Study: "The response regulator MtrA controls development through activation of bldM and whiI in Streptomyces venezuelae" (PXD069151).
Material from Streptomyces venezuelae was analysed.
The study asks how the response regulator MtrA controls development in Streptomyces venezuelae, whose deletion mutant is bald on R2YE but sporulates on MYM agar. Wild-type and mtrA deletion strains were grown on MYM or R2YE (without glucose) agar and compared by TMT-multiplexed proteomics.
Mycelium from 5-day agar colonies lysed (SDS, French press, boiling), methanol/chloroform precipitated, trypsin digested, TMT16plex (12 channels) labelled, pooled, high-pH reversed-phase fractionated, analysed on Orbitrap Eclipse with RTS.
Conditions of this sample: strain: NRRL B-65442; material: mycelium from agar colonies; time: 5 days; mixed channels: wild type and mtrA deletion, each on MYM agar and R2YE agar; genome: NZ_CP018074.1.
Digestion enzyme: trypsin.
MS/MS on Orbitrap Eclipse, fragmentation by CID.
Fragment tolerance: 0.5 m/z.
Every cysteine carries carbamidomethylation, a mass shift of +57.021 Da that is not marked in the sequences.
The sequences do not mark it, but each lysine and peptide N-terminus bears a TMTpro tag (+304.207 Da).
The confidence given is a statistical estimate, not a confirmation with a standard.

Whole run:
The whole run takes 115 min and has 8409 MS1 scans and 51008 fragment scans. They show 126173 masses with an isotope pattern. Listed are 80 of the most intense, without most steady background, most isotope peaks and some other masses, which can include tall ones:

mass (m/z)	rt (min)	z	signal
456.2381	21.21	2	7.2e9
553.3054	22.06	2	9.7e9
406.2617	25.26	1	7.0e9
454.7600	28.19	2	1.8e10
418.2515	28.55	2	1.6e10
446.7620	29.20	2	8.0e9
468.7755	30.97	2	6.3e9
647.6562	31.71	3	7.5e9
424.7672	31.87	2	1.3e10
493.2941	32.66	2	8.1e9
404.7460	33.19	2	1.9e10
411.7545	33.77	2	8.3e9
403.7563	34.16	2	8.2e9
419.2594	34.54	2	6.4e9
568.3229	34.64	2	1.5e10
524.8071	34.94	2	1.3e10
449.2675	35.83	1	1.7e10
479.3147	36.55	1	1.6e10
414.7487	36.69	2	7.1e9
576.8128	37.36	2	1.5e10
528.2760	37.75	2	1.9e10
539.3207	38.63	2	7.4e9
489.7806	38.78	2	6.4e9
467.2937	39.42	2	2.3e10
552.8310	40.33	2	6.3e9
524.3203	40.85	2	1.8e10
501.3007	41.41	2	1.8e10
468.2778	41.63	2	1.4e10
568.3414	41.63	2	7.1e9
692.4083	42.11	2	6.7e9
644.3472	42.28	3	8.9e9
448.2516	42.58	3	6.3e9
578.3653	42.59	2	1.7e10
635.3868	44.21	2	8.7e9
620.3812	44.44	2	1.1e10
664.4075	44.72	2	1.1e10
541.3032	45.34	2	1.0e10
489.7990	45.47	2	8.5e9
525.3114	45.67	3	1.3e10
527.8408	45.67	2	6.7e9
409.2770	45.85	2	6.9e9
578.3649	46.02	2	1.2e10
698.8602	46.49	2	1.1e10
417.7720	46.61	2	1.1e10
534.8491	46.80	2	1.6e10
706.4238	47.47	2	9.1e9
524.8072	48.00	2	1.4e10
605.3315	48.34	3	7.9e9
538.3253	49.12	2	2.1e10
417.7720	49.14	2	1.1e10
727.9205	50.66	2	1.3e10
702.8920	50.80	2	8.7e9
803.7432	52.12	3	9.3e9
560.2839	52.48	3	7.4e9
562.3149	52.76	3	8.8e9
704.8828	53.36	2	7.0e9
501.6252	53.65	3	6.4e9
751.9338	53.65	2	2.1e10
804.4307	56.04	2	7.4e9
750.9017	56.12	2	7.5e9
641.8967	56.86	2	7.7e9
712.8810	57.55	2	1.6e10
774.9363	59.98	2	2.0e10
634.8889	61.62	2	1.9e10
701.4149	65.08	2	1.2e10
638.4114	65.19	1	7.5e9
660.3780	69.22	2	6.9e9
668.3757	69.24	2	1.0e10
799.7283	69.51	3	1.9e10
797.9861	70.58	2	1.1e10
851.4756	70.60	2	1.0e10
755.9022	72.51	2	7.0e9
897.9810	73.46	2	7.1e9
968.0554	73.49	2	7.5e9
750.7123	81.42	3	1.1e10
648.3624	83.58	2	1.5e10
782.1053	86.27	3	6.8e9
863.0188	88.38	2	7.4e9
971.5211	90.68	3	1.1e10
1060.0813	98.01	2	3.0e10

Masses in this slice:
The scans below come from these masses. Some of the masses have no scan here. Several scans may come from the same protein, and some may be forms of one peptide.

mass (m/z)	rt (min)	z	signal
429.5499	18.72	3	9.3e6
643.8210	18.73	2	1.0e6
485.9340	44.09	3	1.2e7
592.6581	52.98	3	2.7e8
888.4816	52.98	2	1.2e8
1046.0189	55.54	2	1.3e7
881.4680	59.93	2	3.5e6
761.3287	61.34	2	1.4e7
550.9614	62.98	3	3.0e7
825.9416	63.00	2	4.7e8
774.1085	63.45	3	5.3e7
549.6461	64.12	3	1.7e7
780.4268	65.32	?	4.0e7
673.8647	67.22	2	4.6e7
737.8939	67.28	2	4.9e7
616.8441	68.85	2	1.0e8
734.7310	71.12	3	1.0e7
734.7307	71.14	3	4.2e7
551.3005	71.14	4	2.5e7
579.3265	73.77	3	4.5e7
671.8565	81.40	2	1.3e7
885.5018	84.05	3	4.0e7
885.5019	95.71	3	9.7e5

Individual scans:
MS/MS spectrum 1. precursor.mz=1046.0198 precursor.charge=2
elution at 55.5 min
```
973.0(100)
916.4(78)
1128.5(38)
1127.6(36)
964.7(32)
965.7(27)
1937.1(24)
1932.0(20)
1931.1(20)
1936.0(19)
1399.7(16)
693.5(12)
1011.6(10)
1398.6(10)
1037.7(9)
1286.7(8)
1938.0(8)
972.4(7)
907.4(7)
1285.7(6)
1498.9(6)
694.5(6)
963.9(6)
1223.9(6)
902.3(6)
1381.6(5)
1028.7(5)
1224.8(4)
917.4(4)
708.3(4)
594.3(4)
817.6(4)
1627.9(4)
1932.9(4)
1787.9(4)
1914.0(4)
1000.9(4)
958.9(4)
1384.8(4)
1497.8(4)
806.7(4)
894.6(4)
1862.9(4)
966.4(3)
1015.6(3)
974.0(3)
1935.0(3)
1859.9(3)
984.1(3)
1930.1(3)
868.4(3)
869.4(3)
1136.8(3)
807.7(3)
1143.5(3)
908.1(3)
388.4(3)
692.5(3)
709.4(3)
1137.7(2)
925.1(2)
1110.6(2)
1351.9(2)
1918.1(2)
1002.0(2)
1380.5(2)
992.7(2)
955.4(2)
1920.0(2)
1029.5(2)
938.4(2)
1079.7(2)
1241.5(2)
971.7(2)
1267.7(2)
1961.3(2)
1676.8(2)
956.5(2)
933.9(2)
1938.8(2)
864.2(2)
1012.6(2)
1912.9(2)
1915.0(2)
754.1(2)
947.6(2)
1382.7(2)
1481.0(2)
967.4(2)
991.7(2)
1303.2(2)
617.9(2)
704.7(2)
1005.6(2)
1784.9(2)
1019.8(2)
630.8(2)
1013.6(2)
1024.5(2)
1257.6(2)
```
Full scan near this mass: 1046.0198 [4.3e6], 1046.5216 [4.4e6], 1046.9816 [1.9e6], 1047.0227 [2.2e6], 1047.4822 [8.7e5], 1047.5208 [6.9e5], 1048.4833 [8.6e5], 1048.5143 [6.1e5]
Assigned peaks: b2+ 594.3 | y10++ 692.5 | y3+ 693.5 | y3+ iso1 694.5 | b3+ 708.3 | b3+ iso1 709.4 | y4+ 806.7 | b4+ 868.4 | b11++ 916.4 | b5-NH3+ 938.4 | b5+ 955.4 | y6+ 964.7 | y7+ 1079.7 | b7-NH3+ 1110.6 | b7+ 1127.6 | y8+ 1136.8 | y8+ iso1 1137.7 | y9+ 1223.9 | y9+ iso1 1224.8 | b9+ 1285.7 | b10-H2O+ 1380.5 | b10-NH3+ 1381.6 | b10-NH3+ iso1 1382.7 | b10+ 1398.6 | y11+ 1497.8
Proposed sequence: CENCSGDGTIKIE [99%]

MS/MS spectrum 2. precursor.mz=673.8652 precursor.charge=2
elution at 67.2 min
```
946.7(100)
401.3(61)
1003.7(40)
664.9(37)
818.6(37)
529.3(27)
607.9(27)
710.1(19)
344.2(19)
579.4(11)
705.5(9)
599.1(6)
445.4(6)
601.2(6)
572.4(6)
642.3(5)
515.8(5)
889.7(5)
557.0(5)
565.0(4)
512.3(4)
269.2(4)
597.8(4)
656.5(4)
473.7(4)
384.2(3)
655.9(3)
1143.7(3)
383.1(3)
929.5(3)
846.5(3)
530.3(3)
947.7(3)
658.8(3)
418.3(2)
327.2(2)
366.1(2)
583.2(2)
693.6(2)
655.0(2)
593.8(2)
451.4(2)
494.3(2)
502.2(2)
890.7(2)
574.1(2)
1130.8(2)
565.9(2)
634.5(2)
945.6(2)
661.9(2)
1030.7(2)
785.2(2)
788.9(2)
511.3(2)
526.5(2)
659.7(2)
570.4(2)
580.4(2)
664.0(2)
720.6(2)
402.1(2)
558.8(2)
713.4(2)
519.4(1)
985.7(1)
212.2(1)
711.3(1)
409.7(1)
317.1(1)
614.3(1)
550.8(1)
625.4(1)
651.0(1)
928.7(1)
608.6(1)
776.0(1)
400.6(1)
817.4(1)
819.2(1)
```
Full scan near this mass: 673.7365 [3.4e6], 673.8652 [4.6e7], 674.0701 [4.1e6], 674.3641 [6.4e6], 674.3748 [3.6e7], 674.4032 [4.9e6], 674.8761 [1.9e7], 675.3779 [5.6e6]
Assigned peaks: y4-NH3+ 327.2 | y4+ 344.2 | y5-NH3+ 384.2 | y5+ 401.3 | y5+ iso1 402.1 | b1+ 418.3 | y6-NH3+ 512.3 | y6+ 529.3 | y6+ iso1 530.3 | y7+ 642.3 | prec-H2O++ 664.9 | b4+ 705.5 | b5+ 818.6 | b6+ 946.7 | b6+ iso1 947.7 | b7+ 1003.7
Proposed sequence: LTDALQGPGGN [99%]

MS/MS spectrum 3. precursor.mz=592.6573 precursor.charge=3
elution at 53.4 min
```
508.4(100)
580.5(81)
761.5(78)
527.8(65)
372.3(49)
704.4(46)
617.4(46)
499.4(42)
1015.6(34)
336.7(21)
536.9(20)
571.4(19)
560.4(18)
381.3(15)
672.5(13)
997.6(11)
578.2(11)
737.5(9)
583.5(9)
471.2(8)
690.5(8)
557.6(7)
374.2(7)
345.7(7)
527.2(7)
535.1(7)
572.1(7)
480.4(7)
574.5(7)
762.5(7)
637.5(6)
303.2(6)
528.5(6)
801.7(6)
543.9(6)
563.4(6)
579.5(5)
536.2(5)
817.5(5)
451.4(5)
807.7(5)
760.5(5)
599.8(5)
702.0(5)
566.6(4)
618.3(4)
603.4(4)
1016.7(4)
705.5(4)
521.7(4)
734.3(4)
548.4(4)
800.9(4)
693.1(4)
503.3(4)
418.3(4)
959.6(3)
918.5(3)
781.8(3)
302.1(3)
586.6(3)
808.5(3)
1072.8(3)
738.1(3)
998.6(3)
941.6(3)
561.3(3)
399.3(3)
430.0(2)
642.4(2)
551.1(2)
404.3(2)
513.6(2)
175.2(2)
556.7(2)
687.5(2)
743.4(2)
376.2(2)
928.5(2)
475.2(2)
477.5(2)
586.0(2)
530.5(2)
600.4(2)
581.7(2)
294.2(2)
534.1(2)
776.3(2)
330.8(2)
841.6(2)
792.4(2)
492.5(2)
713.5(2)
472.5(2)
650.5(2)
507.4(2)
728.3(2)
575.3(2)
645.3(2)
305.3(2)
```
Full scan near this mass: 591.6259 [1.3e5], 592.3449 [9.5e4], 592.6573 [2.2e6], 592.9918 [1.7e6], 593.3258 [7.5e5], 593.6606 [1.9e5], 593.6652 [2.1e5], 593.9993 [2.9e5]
Assigned peaks: y1+ 175.2 | y2+ 303.2 | y3+ 374.2 | b5++ 381.3 | b1+ 418.3 | b7-H2O++ 471.2 | y10-H2O++ 499.4 | y4+ 503.3 | y10++ 508.4 | b8-H2O++ 527.8 | b8++ 536.9 | y11++ 543.9 | y5+ 560.4 | y5+ iso1 561.3 | b9-H2O++ 571.4 | b9++ 580.5 | b3+ 603.4 | y6+ 617.4 | y6+ iso1 618.3 | b4-H2O+ 672.5 | b4+ 690.5 | b12++ 702.0 | y7+ 704.4 | y7+ iso1 705.5 | b13++ 737.5 | b5+ 761.5 | b5+ iso1 762.5 | y8+ 817.5 | y9+ 918.5 | b7-H2O+ 941.6 | b7+ 959.6 | y10-H2O+ 997.6 | y10-H2O+ iso1 998.6 | y10+ 1015.6 | y10+ iso1 1016.7 | b8+ 1072.8
Proposed sequence: LGQSAPTLSGGEAQR [99%]

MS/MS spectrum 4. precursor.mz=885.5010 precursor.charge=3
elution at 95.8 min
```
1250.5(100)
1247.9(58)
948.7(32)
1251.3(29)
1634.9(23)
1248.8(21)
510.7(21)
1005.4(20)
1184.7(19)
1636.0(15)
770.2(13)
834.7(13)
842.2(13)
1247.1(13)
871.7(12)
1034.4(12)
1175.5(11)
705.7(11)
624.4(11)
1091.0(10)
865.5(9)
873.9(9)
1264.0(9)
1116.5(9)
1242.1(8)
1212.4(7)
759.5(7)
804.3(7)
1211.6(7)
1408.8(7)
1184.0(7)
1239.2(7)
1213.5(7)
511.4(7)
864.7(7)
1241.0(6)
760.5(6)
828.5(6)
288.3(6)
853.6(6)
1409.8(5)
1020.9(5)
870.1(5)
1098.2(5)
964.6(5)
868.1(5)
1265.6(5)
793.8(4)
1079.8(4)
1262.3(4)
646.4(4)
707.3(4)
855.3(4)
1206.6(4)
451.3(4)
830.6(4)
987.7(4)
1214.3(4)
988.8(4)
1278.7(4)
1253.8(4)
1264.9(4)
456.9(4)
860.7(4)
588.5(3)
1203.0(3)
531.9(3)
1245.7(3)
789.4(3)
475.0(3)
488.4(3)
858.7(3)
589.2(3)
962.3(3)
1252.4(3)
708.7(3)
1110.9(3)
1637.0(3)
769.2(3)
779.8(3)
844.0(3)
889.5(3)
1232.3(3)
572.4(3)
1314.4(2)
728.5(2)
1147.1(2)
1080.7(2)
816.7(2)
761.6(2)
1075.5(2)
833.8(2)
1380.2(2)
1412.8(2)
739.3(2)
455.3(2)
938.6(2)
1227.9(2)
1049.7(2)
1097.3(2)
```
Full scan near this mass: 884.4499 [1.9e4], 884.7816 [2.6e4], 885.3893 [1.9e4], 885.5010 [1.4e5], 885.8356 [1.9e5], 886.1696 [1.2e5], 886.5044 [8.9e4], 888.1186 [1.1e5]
Assigned peaks: y2+ 288.3 | y4+ 488.4 | b4++ 510.7 | b3+ 588.5 | y6+ 646.4 | b7++ 705.7 | y7+ 759.5 | b9++ 834.7 | b11++ 948.7 | y9+ 987.7 | b12++ 1005.4 | b4+ 1020.9 | y15++ 1034.4 | y16++ 1091.0 | y10+ 1116.5 | b16-H2O++ 1175.5 | b17++ 1241.0 | y11+ 1245.7 | y12+ 1408.8 | y14+ 1634.9 | y14+ iso1 1636.0
Proposed sequence: GLLKPEYEEVELGTAEIR [99%]

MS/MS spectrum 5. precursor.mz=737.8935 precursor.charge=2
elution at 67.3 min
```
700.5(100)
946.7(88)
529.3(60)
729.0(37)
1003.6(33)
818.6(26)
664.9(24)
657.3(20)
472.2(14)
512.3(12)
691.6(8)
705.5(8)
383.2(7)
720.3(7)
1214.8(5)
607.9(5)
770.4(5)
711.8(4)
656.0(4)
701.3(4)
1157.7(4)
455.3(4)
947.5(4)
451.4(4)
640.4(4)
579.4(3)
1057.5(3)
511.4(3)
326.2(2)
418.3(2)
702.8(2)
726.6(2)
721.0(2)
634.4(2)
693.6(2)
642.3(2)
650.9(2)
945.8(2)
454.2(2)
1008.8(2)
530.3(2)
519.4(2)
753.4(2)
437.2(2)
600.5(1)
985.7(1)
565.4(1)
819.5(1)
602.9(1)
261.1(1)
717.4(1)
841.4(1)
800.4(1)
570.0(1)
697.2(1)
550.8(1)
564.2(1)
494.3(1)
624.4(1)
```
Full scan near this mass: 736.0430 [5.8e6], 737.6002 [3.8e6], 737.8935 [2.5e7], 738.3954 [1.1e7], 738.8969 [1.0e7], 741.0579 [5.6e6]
Against scan 2, the neutral mass is about 128.06 Da heavier. Shared peaks include that scan's b1+, b4+, b5+, b6+ and b7+. Moved by the same mass: that scan's y4+ to 472.2 (y6+ here), y5+ to 529.3 (y7+ here), y6+ to 657.3 (y8+ here), y7+ to 770.4 (y9+ here).
Assigned peaks: b1+ 418.3 | y6-NH3+ 455.3 | y6+ 472.2 | y7-H2O+ 511.4 | y7-NH3+ 512.3 | y7+ 529.3 | y7+ iso1 530.3 | b3+ 634.4 | y8-NH3+ 640.4 | y8+ 657.3 | b4+ 705.5 | prec-H2O++ 729.0 | y9+ 770.4 | b5+ 818.6 | b5+ iso1 819.5 | b6+ 946.7 | b6+ iso1 947.5 | b7+ 1003.6 | y12+ 1057.5 | b9+ 1157.7 | b10+ 1214.8
Proposed sequence: LTDALQGPGGNAG [99%]

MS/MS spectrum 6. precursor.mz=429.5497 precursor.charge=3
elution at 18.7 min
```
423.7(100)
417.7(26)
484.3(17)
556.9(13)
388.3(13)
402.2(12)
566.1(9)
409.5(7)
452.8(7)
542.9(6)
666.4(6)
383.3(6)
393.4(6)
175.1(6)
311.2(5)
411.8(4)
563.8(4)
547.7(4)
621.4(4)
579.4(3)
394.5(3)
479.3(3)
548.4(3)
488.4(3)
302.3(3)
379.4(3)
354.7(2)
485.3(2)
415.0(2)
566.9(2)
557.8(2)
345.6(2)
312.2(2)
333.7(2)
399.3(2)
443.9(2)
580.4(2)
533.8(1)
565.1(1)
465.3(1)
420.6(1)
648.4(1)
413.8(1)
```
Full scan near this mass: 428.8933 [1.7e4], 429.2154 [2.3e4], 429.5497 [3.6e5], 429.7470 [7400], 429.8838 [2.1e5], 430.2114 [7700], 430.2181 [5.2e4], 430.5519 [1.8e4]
Assigned peaks: y1+ 175.1 | y5++ 311.2 | y6++ 354.7 | y3+ 383.3 | b4++ 402.2 | y7++ 411.8 | prec-H2O+++ 423.7 | b5++ 452.8 | y4+ 484.3 | y4+ iso1 485.3 | b6++ 488.4 | b7++ 556.9 | b2+ 579.4 | b2+ iso1 580.4 | y5+ 621.4 | b3+ 666.4
Proposed sequence: CNSHTAHR [99%]

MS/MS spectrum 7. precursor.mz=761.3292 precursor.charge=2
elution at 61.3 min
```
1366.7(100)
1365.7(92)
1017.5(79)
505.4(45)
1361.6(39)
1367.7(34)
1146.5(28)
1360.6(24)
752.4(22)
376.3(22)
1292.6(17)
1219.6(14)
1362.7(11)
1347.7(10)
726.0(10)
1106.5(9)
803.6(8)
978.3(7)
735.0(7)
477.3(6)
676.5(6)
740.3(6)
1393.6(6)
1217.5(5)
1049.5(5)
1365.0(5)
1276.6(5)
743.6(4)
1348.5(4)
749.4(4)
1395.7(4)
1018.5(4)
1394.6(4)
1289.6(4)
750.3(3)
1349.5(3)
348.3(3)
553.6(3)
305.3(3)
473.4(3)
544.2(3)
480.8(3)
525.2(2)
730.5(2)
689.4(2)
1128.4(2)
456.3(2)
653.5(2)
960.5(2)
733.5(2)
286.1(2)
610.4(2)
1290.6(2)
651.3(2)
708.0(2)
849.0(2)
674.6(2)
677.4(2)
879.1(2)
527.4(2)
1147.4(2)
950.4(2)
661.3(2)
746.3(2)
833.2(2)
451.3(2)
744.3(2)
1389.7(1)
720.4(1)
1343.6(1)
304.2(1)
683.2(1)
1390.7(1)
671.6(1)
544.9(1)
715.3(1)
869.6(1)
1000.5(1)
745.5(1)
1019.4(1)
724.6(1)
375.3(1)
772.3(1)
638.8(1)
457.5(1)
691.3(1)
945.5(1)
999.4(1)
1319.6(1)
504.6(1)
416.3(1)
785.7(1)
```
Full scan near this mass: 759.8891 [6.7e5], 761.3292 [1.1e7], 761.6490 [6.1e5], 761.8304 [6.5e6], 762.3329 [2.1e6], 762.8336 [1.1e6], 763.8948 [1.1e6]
Assigned peaks: no assignments
Proposed sequence: none found

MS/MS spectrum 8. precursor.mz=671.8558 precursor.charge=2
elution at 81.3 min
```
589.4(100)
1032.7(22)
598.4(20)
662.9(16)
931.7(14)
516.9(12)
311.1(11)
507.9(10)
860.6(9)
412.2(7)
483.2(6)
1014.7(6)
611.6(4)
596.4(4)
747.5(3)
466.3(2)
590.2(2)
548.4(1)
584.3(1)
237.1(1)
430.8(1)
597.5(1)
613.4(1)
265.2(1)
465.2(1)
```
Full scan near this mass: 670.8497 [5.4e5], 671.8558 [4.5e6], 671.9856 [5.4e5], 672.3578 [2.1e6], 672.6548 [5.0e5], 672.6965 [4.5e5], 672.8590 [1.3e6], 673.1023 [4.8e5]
Assigned peaks: y2+ 311.1 | y3+ 412.2 | y4-H2O+ 465.2 | y4+ 483.2 | y5+ 596.4 | y5+ iso1 597.5 | prec-H2O++ 662.9 | b4+ 747.5 | b5+ 860.6 | b6+ 931.7 | b7-H2O+ 1014.7 | b7+ 1032.7
Proposed sequence: IDDVIATYE [99%]

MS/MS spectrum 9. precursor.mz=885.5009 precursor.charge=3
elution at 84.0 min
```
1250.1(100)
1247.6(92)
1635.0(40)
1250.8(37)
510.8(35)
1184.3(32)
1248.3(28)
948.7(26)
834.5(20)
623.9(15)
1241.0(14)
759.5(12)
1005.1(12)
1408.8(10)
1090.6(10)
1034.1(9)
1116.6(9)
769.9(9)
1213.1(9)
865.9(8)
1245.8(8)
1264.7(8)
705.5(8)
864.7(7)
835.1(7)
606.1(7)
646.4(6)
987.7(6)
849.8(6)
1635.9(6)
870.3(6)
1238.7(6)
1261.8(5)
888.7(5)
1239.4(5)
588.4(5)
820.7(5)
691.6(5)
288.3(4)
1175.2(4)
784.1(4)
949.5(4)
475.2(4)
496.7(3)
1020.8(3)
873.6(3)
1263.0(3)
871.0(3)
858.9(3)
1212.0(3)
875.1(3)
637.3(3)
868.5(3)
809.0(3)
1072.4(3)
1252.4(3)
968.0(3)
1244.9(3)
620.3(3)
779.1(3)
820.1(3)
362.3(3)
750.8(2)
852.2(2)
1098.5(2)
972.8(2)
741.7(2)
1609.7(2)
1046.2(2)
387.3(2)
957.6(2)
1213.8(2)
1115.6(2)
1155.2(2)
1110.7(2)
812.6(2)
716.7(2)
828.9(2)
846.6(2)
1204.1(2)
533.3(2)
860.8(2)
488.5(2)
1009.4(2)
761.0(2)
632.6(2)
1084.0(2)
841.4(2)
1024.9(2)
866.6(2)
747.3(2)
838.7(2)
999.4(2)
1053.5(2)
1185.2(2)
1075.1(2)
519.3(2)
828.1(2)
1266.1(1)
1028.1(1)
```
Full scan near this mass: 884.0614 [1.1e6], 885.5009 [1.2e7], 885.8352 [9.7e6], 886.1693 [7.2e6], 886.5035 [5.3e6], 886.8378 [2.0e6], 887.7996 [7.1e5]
Same precursor as scan 4, but 12 min earlier. The peaks in common include that scan's y6+, y7+, y9+, y10+, y11+, y12+, y14+ and y16++.
Assigned peaks: y2+ 288.3 | b1+ 362.3 | b4++ 510.8 | b3+ 588.4 | y6+ 646.4 | y7+ 759.5 | y14-H2O++ 809.0 | b9++ 834.5 | b10-H2O++ 875.1 | y8+ 888.7 | b11++ 948.7 | y9+ 987.7 | b12++ 1005.1 | b4+ 1020.8 | y16++ 1090.6 | y10+ 1116.6 | b16-H2O++ 1175.2 | b16++ 1184.3 | b17++ 1241.0 | y11+ 1245.8 | y12+ 1408.8 | y14+ 1635.0 | y14+ iso1 1635.9
Proposed sequence: GLLKPEYEEVELGTAEIR [99%]

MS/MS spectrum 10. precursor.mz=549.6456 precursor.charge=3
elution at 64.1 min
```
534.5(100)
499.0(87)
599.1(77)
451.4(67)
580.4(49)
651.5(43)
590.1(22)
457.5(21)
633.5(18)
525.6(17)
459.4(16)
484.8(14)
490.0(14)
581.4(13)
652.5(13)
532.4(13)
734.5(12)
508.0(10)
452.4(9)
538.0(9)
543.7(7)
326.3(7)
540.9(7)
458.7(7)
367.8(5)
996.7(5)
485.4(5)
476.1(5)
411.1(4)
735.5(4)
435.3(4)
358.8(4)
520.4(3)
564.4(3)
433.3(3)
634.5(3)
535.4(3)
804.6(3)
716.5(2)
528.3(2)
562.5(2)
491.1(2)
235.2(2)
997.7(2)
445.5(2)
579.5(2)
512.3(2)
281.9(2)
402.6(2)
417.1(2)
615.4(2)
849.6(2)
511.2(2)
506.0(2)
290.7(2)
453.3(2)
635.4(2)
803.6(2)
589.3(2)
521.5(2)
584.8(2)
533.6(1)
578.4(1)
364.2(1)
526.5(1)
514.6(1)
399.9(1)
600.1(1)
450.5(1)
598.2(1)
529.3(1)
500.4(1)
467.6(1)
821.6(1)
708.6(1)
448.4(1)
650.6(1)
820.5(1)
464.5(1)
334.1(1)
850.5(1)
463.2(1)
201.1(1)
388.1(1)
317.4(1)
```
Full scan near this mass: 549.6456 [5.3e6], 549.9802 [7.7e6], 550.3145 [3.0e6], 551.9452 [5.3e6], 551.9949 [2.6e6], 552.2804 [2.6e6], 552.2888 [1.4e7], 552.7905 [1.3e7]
Assigned peaks: y3++ 326.3 | b5-H2O++ 358.8 | b5++ 367.8 | y1+ 451.4 | y1+ iso1 452.4 | y5++ 457.5 | b7-H2O++ 490.0 | b7++ 499.0 | y6++ 508.0 | b3+ 520.4 | b3+ iso1 521.5 | b8-H2O++ 525.6 | b8++ 534.5 | y2-H2O+ 562.5 | y7++ 564.4 | y2+ 580.4 | y2+ iso1 581.4 | b9-H2O++ 590.1 | b9++ 599.1 | b4+ 633.5 | b4+ iso1 634.5 | y3+ 651.5 | y3+ iso1 652.5 | b5-H2O+ 716.5 | b5+ 734.5 | b5+ iso1 735.5 | b7+ 996.7 | b7+ iso1 997.7
Proposed sequence: GASLTDFAEK [99%]

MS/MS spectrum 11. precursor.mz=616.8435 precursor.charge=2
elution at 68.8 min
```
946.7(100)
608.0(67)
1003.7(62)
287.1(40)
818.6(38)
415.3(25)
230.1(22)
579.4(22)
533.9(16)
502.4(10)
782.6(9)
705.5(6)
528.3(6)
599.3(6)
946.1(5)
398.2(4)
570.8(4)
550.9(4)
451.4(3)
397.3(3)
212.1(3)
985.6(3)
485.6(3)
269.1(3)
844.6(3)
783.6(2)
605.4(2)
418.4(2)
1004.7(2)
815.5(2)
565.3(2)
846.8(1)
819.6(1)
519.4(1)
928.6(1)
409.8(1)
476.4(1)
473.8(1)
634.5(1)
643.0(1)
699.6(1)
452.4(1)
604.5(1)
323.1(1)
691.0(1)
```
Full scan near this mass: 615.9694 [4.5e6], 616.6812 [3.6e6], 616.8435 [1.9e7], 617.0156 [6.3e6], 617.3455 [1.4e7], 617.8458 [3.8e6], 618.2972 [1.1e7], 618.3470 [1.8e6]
Relative to scan 2, the neutral mass is about 114.04 Da lighter. Recurring here: that scan's b1+, b4+, b5+, b6+ and b7+. Moved by the same mass: that scan's y4+ to 230.1 (y3+ here), y5+ to 287.1 (y4+ here), y6+ to 415.3 (y5+ here), y7+ to 528.3 (y6+ here).
Assigned peaks: y3-H2O+ 212.1 | y3+ 230.1 | y4-H2O+ 269.1 | y4+ 287.1 | y5-H2O+ 397.3 | y5-NH3+ 398.2 | y5+ 415.3 | b1+ 418.4 | b2-NH3+ 502.4 | b2+ 519.4 | y6+ 528.3 | y7+ 599.3 | prec-H2O++ 608.0 | b4+ 705.5 | b5+ 818.6 | b5+ iso1 819.6 | b6-H2O+ 928.6 | b6+ 946.7 | b7-H2O+ 985.6 | b7+ 1003.7 | b7+ iso1 1004.7
Proposed sequence: LTDALQGPGG [99%]

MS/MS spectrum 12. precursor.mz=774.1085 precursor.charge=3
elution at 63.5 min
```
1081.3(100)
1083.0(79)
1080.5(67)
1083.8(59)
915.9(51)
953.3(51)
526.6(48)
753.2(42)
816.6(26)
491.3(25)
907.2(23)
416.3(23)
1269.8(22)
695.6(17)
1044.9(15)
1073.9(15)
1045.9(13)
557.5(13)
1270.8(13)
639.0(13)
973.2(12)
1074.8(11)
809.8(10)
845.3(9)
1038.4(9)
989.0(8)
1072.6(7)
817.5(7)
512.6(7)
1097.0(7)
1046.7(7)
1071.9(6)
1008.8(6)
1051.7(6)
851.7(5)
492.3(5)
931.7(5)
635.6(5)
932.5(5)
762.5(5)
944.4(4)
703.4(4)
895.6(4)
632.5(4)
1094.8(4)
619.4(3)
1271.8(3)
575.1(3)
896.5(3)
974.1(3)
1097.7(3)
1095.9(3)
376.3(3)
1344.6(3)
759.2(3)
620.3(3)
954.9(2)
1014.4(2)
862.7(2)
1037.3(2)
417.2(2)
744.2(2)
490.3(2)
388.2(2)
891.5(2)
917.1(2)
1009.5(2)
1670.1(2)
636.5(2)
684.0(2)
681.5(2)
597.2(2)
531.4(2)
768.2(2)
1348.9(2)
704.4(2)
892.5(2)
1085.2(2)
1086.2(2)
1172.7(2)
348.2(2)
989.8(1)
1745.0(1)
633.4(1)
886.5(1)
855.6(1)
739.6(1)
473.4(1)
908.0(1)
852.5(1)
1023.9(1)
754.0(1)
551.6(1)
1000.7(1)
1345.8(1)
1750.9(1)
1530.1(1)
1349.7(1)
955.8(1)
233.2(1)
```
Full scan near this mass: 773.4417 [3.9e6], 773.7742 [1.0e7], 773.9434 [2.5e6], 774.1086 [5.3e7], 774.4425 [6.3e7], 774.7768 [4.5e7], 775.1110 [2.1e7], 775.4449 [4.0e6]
Assigned peaks: b1+ 376.3 | y4+ 416.3 | y4+ iso1 417.2 | b2+ 491.3 | b2+ iso1 492.3 | b4++ 526.6 | b5++ 575.1 | b3+ 619.4 | y6+ 632.5 | y6+ iso1 633.4 | y12++ 635.6 | b6++ 639.0 | b7++ 695.6 | y7+ 703.4 | y7+ iso1 704.4 | b8++ 753.2 | b9++ 809.8 | y8+ 816.6 | y8+ iso1 817.5 | b10++ 845.3 | y13++ 851.7 | b11++ 895.6 | y14++ 915.9 | y9+ 931.7 | b12++ 953.3 | y15++ 973.2 | b13++ 989.0 | b14++ 1038.4 | y10+ 1044.9 | b4+ 1051.7 | b15++ 1073.9 | y12+ 1269.8 | y12+ iso1 1270.8
Proposed sequence: ADQKPQIDLATDAVAR [99%]

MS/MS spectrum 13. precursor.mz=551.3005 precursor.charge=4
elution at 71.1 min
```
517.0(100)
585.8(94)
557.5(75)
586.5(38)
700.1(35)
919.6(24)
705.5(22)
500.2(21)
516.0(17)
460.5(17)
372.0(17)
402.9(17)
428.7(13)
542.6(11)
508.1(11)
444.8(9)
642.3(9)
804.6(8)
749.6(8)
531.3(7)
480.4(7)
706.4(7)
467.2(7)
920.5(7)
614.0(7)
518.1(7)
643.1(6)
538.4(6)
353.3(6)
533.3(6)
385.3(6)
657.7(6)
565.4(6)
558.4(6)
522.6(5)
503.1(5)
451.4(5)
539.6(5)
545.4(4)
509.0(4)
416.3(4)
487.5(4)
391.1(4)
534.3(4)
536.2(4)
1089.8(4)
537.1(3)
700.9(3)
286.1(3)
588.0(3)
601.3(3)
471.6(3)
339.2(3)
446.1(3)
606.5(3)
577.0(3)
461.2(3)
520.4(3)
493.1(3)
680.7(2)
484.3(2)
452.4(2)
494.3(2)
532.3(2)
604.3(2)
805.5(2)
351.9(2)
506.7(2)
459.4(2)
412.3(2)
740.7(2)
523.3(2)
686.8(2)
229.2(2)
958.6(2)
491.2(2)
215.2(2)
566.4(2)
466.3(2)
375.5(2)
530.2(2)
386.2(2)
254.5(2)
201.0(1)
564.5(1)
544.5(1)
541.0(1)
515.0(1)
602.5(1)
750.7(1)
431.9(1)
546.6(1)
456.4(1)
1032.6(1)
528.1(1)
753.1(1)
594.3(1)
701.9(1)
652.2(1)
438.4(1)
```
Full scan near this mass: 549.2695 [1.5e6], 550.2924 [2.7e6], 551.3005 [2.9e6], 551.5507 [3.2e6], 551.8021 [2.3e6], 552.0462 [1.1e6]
Assigned peaks: y9+++ 372.0 | b4++ 402.9 | y11+++ 428.7 | y6++ 444.8 | y1+ 451.4 | b5++ 460.5 | y13+++ or y8-H2O++ 500.2 | b6++ 517.0 | y9++ 557.5 | y3+ 565.4 | y3+ iso1 566.4 | y10++ 585.8 | b2+ 606.5 | y11++ 642.3 | y12++ 700.1 | b3+ 705.5 | b3+ iso1 706.4 | y13++ 749.6 | b4+ 804.6 | b4+ iso1 805.5 | b5+ 919.6 | b5+ iso1 920.5 | b7+ 1089.8
Proposed sequence: DWVVDIGPGAGEHGGK [99%]

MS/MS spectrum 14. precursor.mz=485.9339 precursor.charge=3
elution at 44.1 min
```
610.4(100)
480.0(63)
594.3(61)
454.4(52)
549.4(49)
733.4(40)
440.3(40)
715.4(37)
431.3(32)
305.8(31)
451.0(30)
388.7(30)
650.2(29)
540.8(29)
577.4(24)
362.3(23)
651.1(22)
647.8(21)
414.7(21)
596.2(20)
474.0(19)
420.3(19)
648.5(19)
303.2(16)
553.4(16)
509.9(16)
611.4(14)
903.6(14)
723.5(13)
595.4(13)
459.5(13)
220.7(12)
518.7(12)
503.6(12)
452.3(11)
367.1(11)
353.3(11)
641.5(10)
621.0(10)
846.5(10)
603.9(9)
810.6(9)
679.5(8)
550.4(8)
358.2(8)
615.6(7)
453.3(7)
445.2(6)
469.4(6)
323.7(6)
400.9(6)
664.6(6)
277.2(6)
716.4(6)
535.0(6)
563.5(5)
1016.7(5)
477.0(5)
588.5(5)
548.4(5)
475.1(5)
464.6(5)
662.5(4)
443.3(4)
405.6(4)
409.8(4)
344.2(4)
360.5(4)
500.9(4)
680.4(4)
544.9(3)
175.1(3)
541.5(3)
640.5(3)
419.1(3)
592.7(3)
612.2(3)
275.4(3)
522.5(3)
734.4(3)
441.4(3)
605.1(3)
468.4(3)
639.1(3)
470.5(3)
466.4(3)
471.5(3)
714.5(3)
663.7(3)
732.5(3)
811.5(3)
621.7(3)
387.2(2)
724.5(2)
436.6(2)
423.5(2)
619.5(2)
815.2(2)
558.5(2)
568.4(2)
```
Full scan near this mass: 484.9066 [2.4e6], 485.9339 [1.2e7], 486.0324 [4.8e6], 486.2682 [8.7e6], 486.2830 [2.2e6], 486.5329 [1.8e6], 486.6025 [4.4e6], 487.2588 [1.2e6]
Assigned peaks: y1+ 175.1 | y3++ 220.7 | y2+ 303.2 | y5++ 305.8 | y6++ 362.3 | b1+ 420.3 | y3+ 440.3 | y3+ iso1 441.4 | b6++ 452.3 | y8++ 454.4 | prec-H2O+++ 480.0 | y9-H2O++ 509.9 | y9++ 518.7 | b2+ 549.4 | b2+ iso1 550.4 | y4+ 553.4 | b8++ 577.4 | y5+ 610.4 | y5+ iso1 611.4 | b9++ 641.5 | b4-H2O+ 715.4 | b4-H2O+ iso1 716.4 | y6+ 723.5 | y6+ iso1 724.5 | b4+ 733.4 | b4+ iso1 734.4 | y7+ 810.6 | y7+ iso1 811.5 | b5+ 846.5 | b6+ 903.6 | b7+ 1016.7
Proposed sequence: DEPSIGLHQR [99%]

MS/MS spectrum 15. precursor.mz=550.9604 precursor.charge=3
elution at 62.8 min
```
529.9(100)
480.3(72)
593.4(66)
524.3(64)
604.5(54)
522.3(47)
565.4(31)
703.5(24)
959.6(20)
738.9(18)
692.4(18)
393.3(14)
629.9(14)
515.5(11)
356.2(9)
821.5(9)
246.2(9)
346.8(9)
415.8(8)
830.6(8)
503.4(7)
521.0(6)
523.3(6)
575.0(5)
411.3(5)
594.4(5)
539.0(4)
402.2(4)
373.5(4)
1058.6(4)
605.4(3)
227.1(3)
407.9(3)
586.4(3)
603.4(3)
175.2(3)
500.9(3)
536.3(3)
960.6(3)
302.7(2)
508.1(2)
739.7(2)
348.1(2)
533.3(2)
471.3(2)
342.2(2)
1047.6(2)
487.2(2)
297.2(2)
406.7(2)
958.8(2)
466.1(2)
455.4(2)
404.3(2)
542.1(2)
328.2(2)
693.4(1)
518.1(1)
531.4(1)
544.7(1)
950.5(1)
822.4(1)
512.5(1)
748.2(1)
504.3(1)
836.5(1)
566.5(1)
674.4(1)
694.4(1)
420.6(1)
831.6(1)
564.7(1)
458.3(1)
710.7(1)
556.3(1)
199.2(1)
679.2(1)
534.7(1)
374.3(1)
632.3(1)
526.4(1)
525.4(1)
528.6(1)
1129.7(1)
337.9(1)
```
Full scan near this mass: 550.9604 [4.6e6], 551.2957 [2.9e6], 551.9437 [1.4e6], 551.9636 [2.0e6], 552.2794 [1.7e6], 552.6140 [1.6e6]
Assigned peaks: y1+ 175.2 | y2+ 246.2 | y6++ 346.8 | y3+ 393.3 | y7++ 411.3 | b5++ 415.8 | b6++ 480.3 | b2+ 503.4 | b2+ iso1 504.3 | y9-H2O++ 515.5 | b7-H2O++ 521.0 | y4+ 522.3 | y4+ iso1 523.3 | y9++ 524.3 | b7++ 529.9 | b8++ 565.4 | y10++ 575.0 | b3-H2O+ 586.4 | y5+ 593.4 | y5+ iso1 594.4 | b3+ 604.5 | b3+ iso1 605.4 | b9++ 629.9 | y6+ 692.4 | y6+ iso1 693.4 | b10++ 703.5 | b11++ 738.9 | y7+ 821.5 | y7+ iso1 822.4 | b5+ 830.6 | b5+ iso1 831.6 | b6+ 959.6 | b6+ iso1 960.6 | b7+ 1058.6
Proposed sequence: VVTPEEVAEM[Oxidation]AR [99%]

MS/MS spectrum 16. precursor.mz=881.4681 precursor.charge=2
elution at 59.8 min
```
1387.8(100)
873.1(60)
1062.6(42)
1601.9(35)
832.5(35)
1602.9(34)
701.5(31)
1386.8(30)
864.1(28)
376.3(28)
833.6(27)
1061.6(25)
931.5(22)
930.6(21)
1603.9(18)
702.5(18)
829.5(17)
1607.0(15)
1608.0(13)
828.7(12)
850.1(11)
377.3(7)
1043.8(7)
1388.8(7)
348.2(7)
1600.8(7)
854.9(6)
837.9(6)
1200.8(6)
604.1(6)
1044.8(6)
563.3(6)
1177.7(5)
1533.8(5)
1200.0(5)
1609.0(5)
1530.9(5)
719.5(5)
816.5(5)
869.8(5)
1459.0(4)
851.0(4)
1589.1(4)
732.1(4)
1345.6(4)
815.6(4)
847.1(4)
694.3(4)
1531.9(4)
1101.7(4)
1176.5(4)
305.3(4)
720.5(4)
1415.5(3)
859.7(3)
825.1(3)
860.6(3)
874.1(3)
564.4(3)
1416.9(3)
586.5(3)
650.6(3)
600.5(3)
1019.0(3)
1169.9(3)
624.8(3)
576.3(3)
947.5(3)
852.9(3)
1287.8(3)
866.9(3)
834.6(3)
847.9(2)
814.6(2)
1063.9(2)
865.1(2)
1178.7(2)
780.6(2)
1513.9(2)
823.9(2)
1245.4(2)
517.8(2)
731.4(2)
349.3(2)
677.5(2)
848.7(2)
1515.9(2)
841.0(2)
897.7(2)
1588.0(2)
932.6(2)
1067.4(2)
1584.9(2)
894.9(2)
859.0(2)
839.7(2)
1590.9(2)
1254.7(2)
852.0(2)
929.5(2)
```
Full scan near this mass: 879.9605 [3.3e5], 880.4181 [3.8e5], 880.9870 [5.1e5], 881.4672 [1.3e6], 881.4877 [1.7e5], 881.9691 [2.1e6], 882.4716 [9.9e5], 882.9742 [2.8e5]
Assigned peaks: a1+ 348.2 | b1+ 376.3 | b1+ iso1 377.3 | y5+ 563.3 | b3+ 586.5 | b4+ 701.5 | b4+ iso1 702.5 | y7+ 719.5 | y8-H2O+ 814.6 | y8+ 832.5 | y9-H2O+ 929.5 | b6+ 930.6 | y9+ 947.5 | y10+ 1061.6 | y11+ 1176.5 | y13+ 1386.8 | a11+ 1387.8
Proposed sequence: APLDNDIGVSEATR [99%]

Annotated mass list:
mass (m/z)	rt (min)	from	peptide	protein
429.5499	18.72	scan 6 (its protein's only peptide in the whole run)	CNSHTAHR	rpmG (rests on one peptide)
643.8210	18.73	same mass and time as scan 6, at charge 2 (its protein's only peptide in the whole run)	CNSHTAHR	rpmG (rests on one peptide)
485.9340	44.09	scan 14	DEPSIGLHQR	uvrA
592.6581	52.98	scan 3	LGQSAPTLSGGEAQR	uvrA
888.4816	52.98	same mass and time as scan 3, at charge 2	LGQSAPTLSGGEAQR	uvrA
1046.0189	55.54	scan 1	CENCSGDGTIKIE	uvrA
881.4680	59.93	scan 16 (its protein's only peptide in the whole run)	APLDNDIGVSEATR	lacZ (rests on one peptide)
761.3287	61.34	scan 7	unknown	-
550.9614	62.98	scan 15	VVTPEEVAEM[Oxidation]AR	Ferric nitrobindin-like protein (A0A5P2AS15)
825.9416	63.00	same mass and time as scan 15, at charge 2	VVTPEEVAEM[Oxidation]AR	Ferric nitrobindin-like protein (A0A5P2AS15)
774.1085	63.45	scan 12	ADQKPQIDLATDAVAR	Ferric nitrobindin-like protein (A0A5P2AS15)
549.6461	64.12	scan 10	GASLTDFAEK	infB
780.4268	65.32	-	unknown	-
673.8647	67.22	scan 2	LTDALQGPGGN	infB
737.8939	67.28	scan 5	LTDALQGPGGNAG	infB
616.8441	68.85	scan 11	LTDALQGPGG	infB
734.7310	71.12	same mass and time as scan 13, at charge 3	DWVVDIGPGAGEHGGK	uvrA
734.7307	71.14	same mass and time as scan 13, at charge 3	DWVVDIGPGAGEHGGK	uvrA
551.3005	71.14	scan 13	DWVVDIGPGAGEHGGK	uvrA
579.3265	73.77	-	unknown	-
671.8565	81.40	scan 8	IDDVIATYE	infB
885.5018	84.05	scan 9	GLLKPEYEEVELGTAEIR	infB
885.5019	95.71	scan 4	GLLKPEYEEVELGTAEIR	infB

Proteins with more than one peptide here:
- Scans 1, 3, 13 and 14: 4 peptides of UvrABC system protein A (uvrA, A0A5P2C2U0). These scans cover residues 518-527, 560-575, 744-756 and 827-841 of its 1052 residues.
- Scans 2, 4, 5, 8, 9, 10 and 11: 6 peptides of Translation initiation factor IF-2 (infB, A0A5P2AMK3). These scans cover residues 46-58, 443-452, 927-944 and 1017-1025 of its 1032 residues.
- Scans 12 and 15: 2 peptides of Ferric nitrobindin-like protein (DEJ46_18255, A0A5P2AS15). These scans cover residues 105-120 and 165-176 of its 190 residues.